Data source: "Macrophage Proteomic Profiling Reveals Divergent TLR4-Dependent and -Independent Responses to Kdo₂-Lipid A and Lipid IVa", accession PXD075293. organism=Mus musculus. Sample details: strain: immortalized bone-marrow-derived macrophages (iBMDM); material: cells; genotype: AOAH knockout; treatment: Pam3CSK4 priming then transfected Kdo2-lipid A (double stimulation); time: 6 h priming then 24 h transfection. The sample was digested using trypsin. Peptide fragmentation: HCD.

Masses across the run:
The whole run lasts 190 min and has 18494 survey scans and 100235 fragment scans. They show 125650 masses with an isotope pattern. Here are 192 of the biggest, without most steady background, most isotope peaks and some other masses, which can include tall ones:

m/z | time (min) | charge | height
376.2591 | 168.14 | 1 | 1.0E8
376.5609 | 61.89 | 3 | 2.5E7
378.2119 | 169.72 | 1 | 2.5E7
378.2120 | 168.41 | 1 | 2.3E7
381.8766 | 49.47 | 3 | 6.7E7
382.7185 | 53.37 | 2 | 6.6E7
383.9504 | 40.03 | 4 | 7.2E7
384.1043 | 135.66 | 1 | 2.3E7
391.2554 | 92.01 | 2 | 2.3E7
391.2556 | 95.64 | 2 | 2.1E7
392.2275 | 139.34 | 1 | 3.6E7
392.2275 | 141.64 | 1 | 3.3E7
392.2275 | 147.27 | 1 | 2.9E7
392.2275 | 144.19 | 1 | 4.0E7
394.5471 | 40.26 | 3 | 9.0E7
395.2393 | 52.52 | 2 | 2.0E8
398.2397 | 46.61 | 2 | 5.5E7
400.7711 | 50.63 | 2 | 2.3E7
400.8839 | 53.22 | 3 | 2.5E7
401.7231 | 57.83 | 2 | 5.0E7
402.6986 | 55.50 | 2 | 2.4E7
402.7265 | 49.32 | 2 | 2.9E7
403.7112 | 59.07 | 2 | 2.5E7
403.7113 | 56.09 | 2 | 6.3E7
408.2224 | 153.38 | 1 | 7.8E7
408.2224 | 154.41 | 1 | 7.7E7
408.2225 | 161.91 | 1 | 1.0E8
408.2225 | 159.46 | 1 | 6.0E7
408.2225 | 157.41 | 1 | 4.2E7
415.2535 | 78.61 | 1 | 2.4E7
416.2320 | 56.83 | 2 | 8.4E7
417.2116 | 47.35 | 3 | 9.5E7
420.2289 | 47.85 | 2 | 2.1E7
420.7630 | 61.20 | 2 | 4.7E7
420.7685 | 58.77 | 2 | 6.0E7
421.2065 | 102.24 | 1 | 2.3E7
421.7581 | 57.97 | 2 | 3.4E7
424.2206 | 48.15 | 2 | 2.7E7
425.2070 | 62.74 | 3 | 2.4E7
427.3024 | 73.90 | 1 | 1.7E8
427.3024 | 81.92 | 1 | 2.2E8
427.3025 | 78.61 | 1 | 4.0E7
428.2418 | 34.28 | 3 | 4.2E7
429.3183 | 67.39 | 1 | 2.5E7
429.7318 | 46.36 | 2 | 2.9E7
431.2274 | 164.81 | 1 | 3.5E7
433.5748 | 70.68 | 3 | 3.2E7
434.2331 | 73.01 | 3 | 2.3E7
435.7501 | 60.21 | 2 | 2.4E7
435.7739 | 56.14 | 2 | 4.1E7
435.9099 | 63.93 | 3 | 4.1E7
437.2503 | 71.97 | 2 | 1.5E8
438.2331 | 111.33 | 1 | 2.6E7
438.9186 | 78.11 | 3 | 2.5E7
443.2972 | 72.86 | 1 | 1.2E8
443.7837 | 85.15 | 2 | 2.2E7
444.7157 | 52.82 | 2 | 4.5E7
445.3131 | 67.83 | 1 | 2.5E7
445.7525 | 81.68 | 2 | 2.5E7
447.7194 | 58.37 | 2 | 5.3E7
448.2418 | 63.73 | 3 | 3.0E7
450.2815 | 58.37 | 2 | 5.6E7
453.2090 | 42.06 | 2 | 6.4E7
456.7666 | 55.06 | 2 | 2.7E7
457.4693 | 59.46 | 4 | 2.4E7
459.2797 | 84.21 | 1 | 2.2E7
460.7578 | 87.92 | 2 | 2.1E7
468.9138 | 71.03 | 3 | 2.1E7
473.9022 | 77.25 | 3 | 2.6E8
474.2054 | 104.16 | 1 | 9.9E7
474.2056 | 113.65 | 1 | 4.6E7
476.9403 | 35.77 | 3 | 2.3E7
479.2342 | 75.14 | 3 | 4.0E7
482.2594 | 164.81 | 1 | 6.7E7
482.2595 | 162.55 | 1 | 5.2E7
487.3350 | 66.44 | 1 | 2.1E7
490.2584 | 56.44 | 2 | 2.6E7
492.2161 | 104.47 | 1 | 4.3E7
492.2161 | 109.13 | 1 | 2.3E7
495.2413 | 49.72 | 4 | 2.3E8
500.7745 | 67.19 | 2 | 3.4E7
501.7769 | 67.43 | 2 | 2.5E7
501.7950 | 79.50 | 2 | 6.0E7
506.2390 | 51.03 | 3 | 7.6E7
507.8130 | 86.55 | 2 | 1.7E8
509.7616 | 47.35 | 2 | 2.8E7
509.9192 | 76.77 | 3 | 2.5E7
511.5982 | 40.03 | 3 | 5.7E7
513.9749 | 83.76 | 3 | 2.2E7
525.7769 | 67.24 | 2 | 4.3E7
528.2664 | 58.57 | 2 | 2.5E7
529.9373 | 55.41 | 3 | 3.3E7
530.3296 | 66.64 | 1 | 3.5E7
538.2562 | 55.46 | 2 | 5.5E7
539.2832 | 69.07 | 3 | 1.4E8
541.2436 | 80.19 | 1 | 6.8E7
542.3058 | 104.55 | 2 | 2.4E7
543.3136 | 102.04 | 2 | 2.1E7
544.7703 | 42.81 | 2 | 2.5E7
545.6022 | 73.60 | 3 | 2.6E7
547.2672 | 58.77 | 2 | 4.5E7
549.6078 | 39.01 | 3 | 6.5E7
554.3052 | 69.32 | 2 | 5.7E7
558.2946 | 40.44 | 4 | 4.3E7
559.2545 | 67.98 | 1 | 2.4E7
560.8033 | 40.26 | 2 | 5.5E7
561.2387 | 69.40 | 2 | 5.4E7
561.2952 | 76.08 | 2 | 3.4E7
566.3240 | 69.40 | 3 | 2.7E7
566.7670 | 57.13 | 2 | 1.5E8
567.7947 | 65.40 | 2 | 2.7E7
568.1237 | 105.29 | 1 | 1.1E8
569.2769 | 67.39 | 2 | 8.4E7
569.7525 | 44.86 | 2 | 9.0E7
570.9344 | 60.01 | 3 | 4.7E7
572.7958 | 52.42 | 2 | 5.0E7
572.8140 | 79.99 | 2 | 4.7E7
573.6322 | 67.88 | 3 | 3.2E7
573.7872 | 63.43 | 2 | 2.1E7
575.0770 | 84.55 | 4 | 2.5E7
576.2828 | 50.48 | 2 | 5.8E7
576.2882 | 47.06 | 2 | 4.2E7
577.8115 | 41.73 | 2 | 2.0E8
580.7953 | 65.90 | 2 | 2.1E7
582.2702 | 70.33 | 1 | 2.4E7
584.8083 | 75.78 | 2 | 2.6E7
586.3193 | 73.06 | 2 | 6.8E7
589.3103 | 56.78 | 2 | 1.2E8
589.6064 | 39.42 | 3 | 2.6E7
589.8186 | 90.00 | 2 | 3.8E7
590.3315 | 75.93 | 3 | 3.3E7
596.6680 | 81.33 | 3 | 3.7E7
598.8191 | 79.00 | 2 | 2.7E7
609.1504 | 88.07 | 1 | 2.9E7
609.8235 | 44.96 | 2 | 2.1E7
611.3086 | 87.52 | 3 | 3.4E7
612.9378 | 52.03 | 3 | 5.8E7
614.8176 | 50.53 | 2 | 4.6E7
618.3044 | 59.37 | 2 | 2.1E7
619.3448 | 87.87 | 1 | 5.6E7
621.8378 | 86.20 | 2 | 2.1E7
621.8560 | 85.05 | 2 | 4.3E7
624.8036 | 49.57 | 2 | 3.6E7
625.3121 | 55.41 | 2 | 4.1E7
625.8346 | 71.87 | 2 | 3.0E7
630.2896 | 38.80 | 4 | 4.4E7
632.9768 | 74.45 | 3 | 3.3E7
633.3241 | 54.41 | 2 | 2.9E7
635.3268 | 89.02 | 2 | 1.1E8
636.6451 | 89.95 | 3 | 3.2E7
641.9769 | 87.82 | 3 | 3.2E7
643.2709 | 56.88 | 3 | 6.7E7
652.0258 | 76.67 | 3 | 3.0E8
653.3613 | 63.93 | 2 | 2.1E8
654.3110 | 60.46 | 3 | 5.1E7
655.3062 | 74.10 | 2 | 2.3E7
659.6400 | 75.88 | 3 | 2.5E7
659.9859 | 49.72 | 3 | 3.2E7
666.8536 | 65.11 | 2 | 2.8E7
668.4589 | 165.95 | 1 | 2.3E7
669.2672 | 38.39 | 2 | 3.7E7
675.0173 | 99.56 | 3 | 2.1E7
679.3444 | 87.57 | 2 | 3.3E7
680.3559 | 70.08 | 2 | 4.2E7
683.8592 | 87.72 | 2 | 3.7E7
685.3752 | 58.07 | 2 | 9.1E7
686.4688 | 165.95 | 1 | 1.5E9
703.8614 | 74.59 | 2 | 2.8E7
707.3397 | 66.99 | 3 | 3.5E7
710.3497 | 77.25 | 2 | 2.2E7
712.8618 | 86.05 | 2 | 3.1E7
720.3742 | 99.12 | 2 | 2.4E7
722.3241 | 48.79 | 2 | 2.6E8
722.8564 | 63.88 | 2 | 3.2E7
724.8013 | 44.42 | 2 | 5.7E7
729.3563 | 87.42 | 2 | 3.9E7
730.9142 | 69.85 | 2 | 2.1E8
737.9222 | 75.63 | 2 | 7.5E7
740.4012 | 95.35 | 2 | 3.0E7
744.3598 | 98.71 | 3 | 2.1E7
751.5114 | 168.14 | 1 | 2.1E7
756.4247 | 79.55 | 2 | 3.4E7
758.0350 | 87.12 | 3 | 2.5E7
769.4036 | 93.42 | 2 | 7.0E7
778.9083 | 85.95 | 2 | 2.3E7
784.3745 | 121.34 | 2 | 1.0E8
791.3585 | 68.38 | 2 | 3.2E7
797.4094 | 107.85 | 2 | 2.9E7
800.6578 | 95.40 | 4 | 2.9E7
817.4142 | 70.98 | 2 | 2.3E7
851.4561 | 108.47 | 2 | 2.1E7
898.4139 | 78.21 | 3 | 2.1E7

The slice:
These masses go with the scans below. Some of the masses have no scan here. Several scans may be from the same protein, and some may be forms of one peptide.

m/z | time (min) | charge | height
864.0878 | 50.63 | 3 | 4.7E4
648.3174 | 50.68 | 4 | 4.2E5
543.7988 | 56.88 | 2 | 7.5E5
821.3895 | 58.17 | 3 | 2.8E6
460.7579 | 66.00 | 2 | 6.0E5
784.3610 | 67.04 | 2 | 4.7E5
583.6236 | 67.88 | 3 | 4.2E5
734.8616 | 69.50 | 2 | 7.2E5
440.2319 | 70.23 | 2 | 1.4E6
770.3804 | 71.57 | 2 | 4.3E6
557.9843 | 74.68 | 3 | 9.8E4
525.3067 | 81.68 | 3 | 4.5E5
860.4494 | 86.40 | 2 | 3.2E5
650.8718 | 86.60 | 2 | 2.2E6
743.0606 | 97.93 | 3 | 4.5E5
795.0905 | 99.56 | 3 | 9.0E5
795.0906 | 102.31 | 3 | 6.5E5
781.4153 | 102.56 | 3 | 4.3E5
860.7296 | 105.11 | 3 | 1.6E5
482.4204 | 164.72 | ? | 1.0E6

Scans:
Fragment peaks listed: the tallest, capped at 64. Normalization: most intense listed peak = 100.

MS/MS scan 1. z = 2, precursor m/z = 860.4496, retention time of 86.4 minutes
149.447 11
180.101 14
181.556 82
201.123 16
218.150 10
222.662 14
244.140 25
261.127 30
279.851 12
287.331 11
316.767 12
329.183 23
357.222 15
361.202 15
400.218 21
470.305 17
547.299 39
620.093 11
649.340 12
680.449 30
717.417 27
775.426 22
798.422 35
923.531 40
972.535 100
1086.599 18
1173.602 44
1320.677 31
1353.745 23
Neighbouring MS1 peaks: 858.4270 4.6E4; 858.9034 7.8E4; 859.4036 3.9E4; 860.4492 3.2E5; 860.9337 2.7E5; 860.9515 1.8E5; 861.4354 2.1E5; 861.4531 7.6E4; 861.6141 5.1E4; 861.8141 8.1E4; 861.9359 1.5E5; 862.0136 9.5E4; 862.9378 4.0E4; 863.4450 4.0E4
Best hit: SLQAFSNPSAGISVDVK
Estimated confidence: near certain
Assignments: 361.202 (y3); 547.299 (y5); 717.417 (y7); 972.535 (y10); 1086.599 (y11); 1320.677 (y13); 201.123 (b2); 329.183 (b3); 400.218 (b4); 1173.602 (b12)

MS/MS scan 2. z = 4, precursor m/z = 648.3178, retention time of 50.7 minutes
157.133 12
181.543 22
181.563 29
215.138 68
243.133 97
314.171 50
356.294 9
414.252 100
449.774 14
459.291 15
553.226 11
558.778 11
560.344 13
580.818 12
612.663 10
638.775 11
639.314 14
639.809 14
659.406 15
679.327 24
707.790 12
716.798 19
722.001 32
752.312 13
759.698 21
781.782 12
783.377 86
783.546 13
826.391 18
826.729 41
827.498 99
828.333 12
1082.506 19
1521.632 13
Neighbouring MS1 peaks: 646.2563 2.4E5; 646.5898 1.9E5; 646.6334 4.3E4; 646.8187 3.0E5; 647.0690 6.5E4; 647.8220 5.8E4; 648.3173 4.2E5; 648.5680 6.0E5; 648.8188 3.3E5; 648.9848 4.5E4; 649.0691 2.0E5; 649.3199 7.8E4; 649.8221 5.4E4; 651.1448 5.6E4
Best hit: LEAIEDDSGRETDSSSAPAVTPSKK
Estimated confidence: very likely
Assignments: 459.291 (y4); 560.344 (y5); 659.406 (y6); 827.498 (y8); 414.252 (y8++); 449.774 (y9++); 1082.506 (y21++); 722.001 (y21+++); 759.698 (y22+++); 783.377 (y23+++); 826.391 (y24+++); 243.133 (b2); 314.171 (b3); 215.138 (a2); 826.729 (y24+++ M+1)

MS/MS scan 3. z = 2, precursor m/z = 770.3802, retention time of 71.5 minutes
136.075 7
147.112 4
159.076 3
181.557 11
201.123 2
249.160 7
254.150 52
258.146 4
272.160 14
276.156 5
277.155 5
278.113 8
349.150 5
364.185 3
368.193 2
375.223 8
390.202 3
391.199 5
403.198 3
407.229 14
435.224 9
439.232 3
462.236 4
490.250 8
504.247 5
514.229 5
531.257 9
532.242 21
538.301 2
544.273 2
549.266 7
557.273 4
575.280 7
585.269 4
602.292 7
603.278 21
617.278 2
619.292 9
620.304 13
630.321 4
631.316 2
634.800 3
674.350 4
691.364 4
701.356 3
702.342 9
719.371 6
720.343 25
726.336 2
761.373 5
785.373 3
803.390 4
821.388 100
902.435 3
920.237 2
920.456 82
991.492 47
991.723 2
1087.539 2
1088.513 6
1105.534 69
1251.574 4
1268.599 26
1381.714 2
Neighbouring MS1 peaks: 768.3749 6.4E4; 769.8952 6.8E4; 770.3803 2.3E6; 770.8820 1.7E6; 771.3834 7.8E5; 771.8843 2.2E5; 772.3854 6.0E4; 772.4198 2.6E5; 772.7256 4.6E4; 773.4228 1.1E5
Best hit: ASLYNAVTTEDVEK
Estimated confidence: near certain
Assignments: 147.112 (y1); 276.156 (y2); 375.223 (y3); 490.250 (y4); 619.292 (y5); 720.343 (y6); 821.388 (y7); 920.456 (y8); 991.492 (y9); 1105.534 (y10); 1268.599 (y11); 634.800 (y11++); 159.076 (b2); 272.160 (b3); 435.224 (b4); 549.266 (b5); 620.304 (b6); 719.371 (b7); 258.146 (y2-H2O); 1088.513 (y10-NH3); 1251.574 (y11-NH3); 254.150 (b3-H2O); 531.257 (b5-H2O); 532.242 (b5-NH3); 602.292 (b6-H2O); 603.278 (b6-NH3); 701.356 (b7-H2O); 702.342 (b7-NH3); 803.390 (b8-NH3); 407.229 (a4); 761.373 (prec-H2O++); 201.123 (internal-SL); 249.160 (internal-LY-CO); 277.155 (internal-LY); 278.113 (internal-YN); 349.150 (internal-YNA); 364.185 (internal-SLY); 391.199 (internal-LYN); 462.236 (internal-LYNA); 136.075 (Imm-Y)

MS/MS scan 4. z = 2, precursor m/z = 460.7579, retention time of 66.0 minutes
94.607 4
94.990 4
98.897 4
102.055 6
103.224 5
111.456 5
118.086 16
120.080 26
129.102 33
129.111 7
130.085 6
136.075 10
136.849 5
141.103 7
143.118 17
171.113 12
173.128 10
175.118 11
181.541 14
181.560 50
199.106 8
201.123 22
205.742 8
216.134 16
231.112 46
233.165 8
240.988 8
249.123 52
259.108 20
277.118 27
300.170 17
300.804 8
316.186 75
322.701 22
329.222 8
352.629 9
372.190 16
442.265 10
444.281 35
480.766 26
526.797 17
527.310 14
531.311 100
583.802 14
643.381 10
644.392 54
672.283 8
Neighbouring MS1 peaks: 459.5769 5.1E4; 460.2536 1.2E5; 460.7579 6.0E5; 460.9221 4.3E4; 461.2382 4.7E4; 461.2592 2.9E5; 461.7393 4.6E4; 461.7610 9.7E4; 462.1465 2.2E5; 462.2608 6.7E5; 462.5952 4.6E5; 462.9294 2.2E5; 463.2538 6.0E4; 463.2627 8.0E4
Best hit: EFLSKPTV
Estimated confidence: near certain
Assignments: 118.086 (y1); 316.186 (y3); 444.281 (y4); 531.311 (y5); 644.392 (y6); 322.701 (y6++); 277.118 (b2); 201.123 (y2-H2O); 259.108 (b2-H2O); 372.190 (b3-H2O); 102.055 (a1); 249.123 (a2); 171.113 (internal-PT-CO); 199.106 (internal-PT); 216.134 (internal-SK); 120.080 (Imm-F)

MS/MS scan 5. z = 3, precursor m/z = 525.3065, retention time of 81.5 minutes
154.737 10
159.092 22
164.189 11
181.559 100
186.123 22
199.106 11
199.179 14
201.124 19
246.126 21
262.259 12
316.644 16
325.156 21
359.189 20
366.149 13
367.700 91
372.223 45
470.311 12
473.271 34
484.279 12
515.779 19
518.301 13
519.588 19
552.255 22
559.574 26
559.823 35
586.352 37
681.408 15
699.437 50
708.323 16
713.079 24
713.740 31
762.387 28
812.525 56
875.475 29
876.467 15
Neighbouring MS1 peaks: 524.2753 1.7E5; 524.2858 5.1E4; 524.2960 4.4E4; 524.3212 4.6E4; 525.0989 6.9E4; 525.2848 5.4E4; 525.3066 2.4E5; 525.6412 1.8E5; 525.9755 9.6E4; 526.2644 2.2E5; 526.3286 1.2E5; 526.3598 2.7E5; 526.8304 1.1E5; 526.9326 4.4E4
Best hit: NVSHNPLLLLTPQK
Estimated confidence: near certain
Assignments: 372.223 (y3); 473.271 (y4); 586.352 (y5); 699.437 (y6); 812.525 (y7); 552.255 (b5); 325.156 (b6++); 762.387 (b7); 875.475 (b8); 316.644 (b6-NH3++); 186.123 (a2)

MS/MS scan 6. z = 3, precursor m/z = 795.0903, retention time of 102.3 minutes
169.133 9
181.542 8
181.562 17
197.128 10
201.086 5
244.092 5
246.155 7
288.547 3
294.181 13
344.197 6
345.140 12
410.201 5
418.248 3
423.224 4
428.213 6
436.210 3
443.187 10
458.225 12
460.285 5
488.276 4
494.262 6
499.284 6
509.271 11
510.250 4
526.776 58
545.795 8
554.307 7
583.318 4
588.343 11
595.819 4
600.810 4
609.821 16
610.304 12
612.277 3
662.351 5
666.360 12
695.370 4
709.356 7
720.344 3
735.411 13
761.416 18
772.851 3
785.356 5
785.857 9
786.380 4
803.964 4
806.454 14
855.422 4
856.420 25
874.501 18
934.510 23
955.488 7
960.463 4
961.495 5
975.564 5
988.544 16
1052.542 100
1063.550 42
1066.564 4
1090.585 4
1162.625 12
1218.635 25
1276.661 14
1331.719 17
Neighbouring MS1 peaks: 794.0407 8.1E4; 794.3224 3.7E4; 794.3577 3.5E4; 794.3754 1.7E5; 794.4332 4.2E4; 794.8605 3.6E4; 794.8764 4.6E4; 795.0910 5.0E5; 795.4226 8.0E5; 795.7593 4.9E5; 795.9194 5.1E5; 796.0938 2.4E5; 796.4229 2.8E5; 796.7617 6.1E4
Best hit: VK[+57.0215]DVYVITDQIPVFVTM[+15.9949]SQK
Estimated confidence: long shot
Close rivals: [+57.0215]-VKDVYVITDQIPVFVTM[+15.9949]SQK, long shot; VKD[+57.0215]VYVITDQIPVFVTM[+15.9949]SQK, long shot
The site of the modification is ambiguous.
Assignments for the leading candidate: 709.356 (y6); 856.420 (y7); 955.488 (y8); 1052.542 (y9); 526.776 (y9++); 583.318 (y10++); 499.284 (b4); 662.351 (b5); 761.416 (b6); 874.501 (b7); 975.564 (b8); 488.276 (b8++); 1090.585 (b9); 545.795 (b9++); 1218.635 (b10); 609.821 (b10++); 1331.719 (b11); 666.360 (b11++); 344.197 (y3-H2O); 988.544 (y9-CH4SO); 1276.661 (y11-NH3); 600.810 (b10-H2O++); 169.133 (internal-PV-CO); 197.128 (internal-PV); 244.092 (internal-DQ); 345.140 (internal-TDQ); 458.225 (internal-ITDQ)

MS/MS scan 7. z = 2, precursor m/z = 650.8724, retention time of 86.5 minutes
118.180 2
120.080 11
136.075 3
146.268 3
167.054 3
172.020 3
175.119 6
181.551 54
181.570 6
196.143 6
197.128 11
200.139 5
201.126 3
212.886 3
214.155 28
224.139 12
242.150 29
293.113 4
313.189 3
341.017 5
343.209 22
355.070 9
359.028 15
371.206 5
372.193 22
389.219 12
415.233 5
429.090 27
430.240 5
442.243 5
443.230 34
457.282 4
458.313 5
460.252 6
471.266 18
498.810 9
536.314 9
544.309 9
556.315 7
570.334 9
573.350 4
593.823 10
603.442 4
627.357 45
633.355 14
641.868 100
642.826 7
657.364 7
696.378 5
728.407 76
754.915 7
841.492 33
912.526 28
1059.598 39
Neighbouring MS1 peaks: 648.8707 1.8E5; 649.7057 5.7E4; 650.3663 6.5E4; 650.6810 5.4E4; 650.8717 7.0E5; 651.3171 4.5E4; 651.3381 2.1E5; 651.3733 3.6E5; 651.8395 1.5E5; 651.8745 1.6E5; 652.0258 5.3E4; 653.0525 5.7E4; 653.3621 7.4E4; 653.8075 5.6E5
Best hit: QLFALTGVQPAR
Estimated confidence: near certain
Assignments: 175.119 (y1); 343.209 (y3); 471.266 (y4); 570.334 (y5); 627.357 (y6); 728.407 (y7); 841.492 (y8); 912.526 (y9); 1059.598 (y10); 242.150 (b2); 389.219 (b3); 460.252 (b4); 224.139 (b2-H2O); 371.206 (b3-H2O); 372.193 (b3-NH3); 442.243 (b4-H2O); 443.230 (b4-NH3); 556.315 (b5-NH3); 657.364 (b6-NH3); 214.155 (a2); 641.868 (prec-H2O++); 120.080 (Imm-F)

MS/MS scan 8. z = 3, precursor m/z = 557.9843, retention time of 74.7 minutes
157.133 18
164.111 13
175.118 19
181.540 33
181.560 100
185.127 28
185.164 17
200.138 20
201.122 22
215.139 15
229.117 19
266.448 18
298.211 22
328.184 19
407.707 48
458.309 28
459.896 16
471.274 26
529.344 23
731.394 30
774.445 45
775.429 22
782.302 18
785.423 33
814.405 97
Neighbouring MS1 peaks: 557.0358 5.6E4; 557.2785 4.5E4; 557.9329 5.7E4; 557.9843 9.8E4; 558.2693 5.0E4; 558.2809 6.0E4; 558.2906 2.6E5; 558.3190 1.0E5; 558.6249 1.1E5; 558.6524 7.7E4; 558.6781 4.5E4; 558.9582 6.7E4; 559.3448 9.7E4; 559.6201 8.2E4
Best hit: TLKAENAGLSSAAGLLR
Estimated confidence: very likely
Assignments: 175.118 (y1); 458.309 (y4); 529.344 (y5); 774.445 (y8); 215.139 (b2); 785.423 (b8)

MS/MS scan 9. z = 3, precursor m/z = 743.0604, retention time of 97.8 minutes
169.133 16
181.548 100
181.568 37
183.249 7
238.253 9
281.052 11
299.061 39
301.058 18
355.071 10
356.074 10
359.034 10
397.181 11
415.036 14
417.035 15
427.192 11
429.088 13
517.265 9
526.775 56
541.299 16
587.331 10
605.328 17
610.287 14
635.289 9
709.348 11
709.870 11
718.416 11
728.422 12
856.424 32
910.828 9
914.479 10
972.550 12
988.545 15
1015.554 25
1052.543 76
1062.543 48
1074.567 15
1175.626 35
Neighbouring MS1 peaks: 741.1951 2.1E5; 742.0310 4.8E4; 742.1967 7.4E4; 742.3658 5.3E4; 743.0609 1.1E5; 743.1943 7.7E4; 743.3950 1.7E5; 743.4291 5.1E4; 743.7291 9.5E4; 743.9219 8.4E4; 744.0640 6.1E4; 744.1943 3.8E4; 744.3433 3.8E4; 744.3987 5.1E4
Best hit: KDVYVITDQIPVFVTM[+15.9949]SQK
Estimated confidence: very likely
Assignments: 610.287 (y5); 709.348 (y6); 856.424 (y7); 1052.543 (y9); 526.775 (y9++); 605.328 (b5); 718.416 (b6); 1062.543 (b9); 1175.626 (b10); 988.545 (y9-CH4SO)

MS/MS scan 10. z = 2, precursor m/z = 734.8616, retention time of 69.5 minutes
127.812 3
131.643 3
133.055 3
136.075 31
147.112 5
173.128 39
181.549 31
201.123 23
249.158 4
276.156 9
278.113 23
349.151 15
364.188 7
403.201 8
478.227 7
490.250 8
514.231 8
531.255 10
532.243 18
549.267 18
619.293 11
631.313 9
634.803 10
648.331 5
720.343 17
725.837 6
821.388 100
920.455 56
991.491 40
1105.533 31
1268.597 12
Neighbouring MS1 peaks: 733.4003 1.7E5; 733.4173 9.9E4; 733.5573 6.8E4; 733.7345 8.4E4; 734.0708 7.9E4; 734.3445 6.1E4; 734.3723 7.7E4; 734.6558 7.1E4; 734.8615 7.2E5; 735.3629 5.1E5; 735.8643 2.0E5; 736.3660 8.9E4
Compared with scan 3, this peptide measures about 71.04 Da lighter. Shared peaks include that scan's y5, y6, y7, y8, y9, y10, y11 and y11++. Moved by the same mass: scan 3's b3 to 201.123 (b2 here), b4 to 364.188 (b3 here), b5 to 478.227 (b4 here), b6 to 549.267 (b5 here), b7 to 648.331 (b6 here).
Best hit: SLYNAVTTEDVEK
Estimated confidence: near certain
Assignments: 147.112 (y1); 276.156 (y2); 490.250 (y4); 619.293 (y5); 720.343 (y6); 821.388 (y7); 920.455 (y8); 991.491 (y9); 1105.533 (y10); 1268.597 (y11); 634.803 (y11++); 201.123 (b2); 364.188 (b3); 478.227 (b4); 549.267 (b5); 648.331 (b6); 531.255 (b5-H2O); 532.243 (b5-NH3); 631.313 (b6-NH3); 173.128 (a2); 278.113 (internal-YN); 349.151 (internal-YNA); 136.075 (Imm-Y)

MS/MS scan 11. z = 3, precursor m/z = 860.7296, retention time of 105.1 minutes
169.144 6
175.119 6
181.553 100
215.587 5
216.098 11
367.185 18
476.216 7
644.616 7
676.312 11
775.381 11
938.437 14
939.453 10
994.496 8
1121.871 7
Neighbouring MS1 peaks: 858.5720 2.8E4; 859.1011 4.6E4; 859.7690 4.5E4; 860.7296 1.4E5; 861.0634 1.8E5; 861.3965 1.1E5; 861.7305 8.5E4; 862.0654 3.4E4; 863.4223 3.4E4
Best hit: SQM[+15.9949]IYEIIDNSQGFYVC[+57.0215]P[+15.9949]VER
Estimated confidence: toss-up
Assignments: 175.119 (y1); 676.312 (y5); 775.381 (y6); 938.437 (y7); 216.098 (b2); 476.216 (b4); 994.496 (b8)

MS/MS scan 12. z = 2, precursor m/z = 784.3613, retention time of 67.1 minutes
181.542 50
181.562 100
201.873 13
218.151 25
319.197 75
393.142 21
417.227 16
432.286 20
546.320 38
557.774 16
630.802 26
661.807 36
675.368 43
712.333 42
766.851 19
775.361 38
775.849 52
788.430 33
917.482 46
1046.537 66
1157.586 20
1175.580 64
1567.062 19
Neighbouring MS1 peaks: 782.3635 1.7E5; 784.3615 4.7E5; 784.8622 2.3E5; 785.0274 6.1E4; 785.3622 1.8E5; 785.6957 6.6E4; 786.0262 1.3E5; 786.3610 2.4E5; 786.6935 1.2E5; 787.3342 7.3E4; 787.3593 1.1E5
Best hit: GSTM[+15.9949]EEELENITAK
Estimated confidence: near certain
Assignments: 218.151 (y2); 319.197 (y3); 432.286 (y4); 546.320 (y5); 675.368 (y6); 917.482 (y8); 1046.537 (y9); 1175.580 (y10); 661.807 (y11++); 712.333 (y12++); 393.142 (b4); 1157.586 (y10-H2O); 775.361 (prec-H2O++); 775.849 (prec-NH3++)

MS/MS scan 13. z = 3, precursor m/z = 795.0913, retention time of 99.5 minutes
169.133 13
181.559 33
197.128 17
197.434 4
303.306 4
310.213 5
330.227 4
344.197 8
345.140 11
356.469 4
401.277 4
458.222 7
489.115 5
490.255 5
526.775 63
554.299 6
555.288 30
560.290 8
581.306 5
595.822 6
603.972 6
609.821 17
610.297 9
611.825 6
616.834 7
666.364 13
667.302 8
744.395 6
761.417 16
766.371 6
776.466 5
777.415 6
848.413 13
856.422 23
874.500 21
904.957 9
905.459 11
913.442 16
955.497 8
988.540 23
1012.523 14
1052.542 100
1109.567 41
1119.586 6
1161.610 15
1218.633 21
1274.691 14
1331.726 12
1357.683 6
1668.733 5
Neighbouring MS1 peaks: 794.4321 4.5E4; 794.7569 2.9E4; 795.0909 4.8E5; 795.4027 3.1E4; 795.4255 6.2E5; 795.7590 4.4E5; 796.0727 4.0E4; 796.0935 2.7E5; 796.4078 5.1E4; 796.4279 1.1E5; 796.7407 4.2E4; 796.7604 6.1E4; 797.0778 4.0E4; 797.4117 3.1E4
Best hit: VK[+57.0215]DVYVITDQIPVFVTM[+15.9949]SQK
Estimated confidence: long shot
Close rivals: [+57.0215]-VKDVYVITDQIPVFVTM[+15.9949]SQK, long shot; VKD[+57.0215]VYVITDQIPVFVTM[+15.9949]SQK, long shot
The site of the modification is ambiguous.
Assignments for the leading candidate: 856.422 (y7); 955.497 (y8); 1052.542 (y9); 526.775 (y9++); 761.417 (b6); 874.500 (b7); 1218.633 (b10); 609.821 (b10++); 1331.726 (b11); 666.364 (b11++); 344.197 (y3-H2O); 988.540 (y9-CH4SO); 744.395 (b6-NH3); 169.133 (internal-PV-CO); 197.128 (internal-PV); 310.213 (internal-IPV); 345.140 (internal-TDQ); 458.222 (internal-ITDQ)

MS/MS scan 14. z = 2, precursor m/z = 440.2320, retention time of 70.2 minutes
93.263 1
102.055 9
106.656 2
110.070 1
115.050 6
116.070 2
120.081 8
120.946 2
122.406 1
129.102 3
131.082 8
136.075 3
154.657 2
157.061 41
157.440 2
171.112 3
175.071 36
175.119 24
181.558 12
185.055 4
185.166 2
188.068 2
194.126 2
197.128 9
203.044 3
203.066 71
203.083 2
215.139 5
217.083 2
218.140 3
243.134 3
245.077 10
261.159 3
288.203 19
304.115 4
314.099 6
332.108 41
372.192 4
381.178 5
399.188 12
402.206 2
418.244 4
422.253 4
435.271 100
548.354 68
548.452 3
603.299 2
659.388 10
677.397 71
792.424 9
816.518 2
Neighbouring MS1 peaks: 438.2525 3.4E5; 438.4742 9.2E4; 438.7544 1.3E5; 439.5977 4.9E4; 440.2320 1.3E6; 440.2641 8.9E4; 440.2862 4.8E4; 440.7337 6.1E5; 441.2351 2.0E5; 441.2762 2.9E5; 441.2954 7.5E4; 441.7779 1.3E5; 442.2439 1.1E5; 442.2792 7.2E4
Best hit: SDEIFLR
Estimated confidence: near certain
Assignments: 175.119 (y1); 288.203 (y2); 435.271 (y3); 548.354 (y4); 677.397 (y5); 792.424 (y6); 203.066 (b2); 332.108 (b3); 418.244 (y3-NH3); 659.388 (y5-H2O); 185.055 (b2-H2O); 314.099 (b3-H2O); 175.071 (a2); 304.115 (a3); 215.139 (internal-EI-CO); 217.083 (internal-DE-CO); 243.134 (internal-EI); 245.077 (internal-DE); 261.159 (internal-IF); 102.055 (Imm-E); 120.081 (Imm-F)

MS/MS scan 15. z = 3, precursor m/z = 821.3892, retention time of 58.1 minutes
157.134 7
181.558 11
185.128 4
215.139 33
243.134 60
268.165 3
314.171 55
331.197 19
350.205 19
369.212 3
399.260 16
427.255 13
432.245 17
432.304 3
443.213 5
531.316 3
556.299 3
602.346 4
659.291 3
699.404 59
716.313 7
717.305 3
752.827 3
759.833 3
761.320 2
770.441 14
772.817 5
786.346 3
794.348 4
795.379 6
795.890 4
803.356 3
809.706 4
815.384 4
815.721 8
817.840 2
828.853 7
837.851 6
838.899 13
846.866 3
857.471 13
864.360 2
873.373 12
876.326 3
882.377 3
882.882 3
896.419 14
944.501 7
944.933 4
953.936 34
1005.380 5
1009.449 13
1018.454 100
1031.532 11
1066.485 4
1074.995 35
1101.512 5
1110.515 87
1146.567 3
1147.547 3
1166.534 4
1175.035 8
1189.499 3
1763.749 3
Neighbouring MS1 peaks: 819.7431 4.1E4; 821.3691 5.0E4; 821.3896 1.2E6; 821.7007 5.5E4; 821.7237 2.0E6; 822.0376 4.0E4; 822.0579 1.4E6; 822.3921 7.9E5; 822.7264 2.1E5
Relative to scan 2, this peptide measures about 128.10 Da lighter. The peaks in common include scan 2's b2 and b3. Moved by the same mass, divided by the ion's charge: that scan's y4 to 331.197 (y3 here), y5 to 432.245 (y4 here), y6 to 531.316 (y5 here), y8 to 699.404 (y7 here), y8++ to 350.205 (y7++ here).
Best hit: LEAIEDDSGRETDSSSAPAVTPSK
Estimated confidence: near certain
Assignments: 331.197 (y3); 432.245 (y4); 531.316 (y5); 602.346 (y6); 699.404 (y7); 350.205 (y7++); 770.441 (y8); 857.471 (y9); 944.501 (y10); 1031.532 (y11); 1146.567 (y12); 795.379 (y16++); 838.899 (y17++); 896.419 (y18++); 953.936 (y19++); 1018.454 (y20++); 1074.995 (y21++); 1110.515 (y22++); 1175.035 (y23++); 243.134 (b2); 314.171 (b3); 427.255 (b4); 556.299 (b5); 786.346 (b7); 873.373 (b8); 716.313 (b13++); 759.833 (b14++); 803.356 (b15++); 846.866 (b16++); 1763.749 (b17); 882.377 (b17++); 1066.485 (b21++); 944.933 (y19-H2O++); 1009.449 (y20-H2O++); 1101.512 (y22-H2O++); 1166.534 (y23-NH3++); 794.348 (b15-H2O++); 837.851 (b16-H2O++); 215.139 (a2); 399.260 (a4); 815.384 (prec-H2O+++); 815.721 (prec-NH3+++); 157.134 (internal-AI-CO); 185.128 (internal-AI); 268.165 (internal-PAV); 369.212 (internal-PAVT); 443.213 (internal-EAIE); 882.882 (b17++ M+1)

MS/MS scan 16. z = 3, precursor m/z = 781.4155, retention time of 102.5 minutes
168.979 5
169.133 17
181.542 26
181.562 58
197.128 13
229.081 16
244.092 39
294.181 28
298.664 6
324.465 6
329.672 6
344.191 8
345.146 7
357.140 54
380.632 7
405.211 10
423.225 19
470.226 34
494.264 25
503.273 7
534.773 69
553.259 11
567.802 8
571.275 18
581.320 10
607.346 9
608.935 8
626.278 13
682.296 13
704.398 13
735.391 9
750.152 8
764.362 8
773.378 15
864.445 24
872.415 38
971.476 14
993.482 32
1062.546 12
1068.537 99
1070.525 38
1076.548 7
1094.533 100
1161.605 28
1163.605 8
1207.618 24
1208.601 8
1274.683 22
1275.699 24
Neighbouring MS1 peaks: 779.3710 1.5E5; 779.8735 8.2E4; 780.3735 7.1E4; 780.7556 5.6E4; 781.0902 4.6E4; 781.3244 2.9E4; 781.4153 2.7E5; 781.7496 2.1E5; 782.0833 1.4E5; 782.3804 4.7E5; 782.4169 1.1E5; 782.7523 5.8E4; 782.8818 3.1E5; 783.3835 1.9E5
Best hit: VKDVYVITDQIPVFVTM[+31.9898]SQK
Estimated confidence: toss-up
Assignments: 626.278 (y5); 872.415 (y7); 971.476 (y8); 1068.537 (y9); 534.773 (y9++); 704.398 (b6); 1161.605 (b10); 581.320 (b10++); 1274.683 (b11); 344.191 (y3-H2O); 1163.605 (y10-H2O)

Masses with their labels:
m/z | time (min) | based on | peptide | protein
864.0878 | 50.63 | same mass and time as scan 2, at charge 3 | LEAIEDDSGRETDSSSAPAVTPSKK | Usp14
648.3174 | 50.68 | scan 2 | LEAIEDDSGRETDSSSAPAVTPSKK | Usp14
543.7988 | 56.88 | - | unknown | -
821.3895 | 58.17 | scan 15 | LEAIEDDSGRETDSSSAPAVTPSK | Usp14
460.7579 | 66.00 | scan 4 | EFLSKPTV | Pla2g4a
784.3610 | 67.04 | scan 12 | GSTM[+15.9949]EEELENITAK | Pla2g4a
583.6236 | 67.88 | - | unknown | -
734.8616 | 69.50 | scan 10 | SLYNAVTTEDVEK | Psat1
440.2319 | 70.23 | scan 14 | SDEIFLR | Gpnmb
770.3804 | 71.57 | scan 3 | ASLYNAVTTEDVEK | Psat1
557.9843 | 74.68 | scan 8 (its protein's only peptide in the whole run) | TLKAENAGLSSAAGLLR | Junb (rests on one peptide)
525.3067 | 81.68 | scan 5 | NVSHNPLLLLTPQK | Pla2g4a
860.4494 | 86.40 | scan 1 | SLQAFSNPSAGISVDVK | Pld4
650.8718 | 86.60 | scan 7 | QLFALTGVQPAR | Usp14
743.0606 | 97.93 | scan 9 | KDVYVITDQIPVFVTM[+15.9949]SQK | Gpnmb
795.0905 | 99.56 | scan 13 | VK[+57.0215]DVYVITDQIPVFVTM[+15.9949]SQK (only a guess) | Gpnmb, if the peptide is right
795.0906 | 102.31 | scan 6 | VK[+57.0215]DVYVITDQIPVFVTM[+15.9949]SQK (only a guess) | Gpnmb, if the peptide is right
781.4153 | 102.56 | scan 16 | VKDVYVITDQIPVFVTM[+31.9898]SQK (only a guess) | Gpnmb, if the peptide is right
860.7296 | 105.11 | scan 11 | SQM[+15.9949]IYEIIDNSQGFYVC[+57.0215]P[+15.9949]VER (only a guess) | Psat1, if the peptide is right
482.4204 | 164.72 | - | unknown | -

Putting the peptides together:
- Scans 2, 7 and 15: 3 peptides of Ubiquitin carboxyl-terminal hydrolase 14 (Usp14, Q9JMA1). These scans cover residues 32-43 and 215-239 of its 493 residues.
- Scans 3 and 10: 2 peptides of Phosphoserine aminotransferase (Psat1, Q99K85). These scans cover residues 343-356 of its 370 residues. Scan 11 may belong here too.
- Scans 4, 5 and 12: 3 peptides of Cytosolic phospholipase A2 (Pla2g4a, P47713). These scans cover residues 258-271, 414-427 and 741-748 of its 748 residues.
- Scans 9 and 14: 2 peptides of Transmembrane glycoprotein NMB (Gpnmb, Q99P91). These scans cover residues 227-245 and 251-257 of its 574 residues. Scans 6, 13 and 16 may belong here too.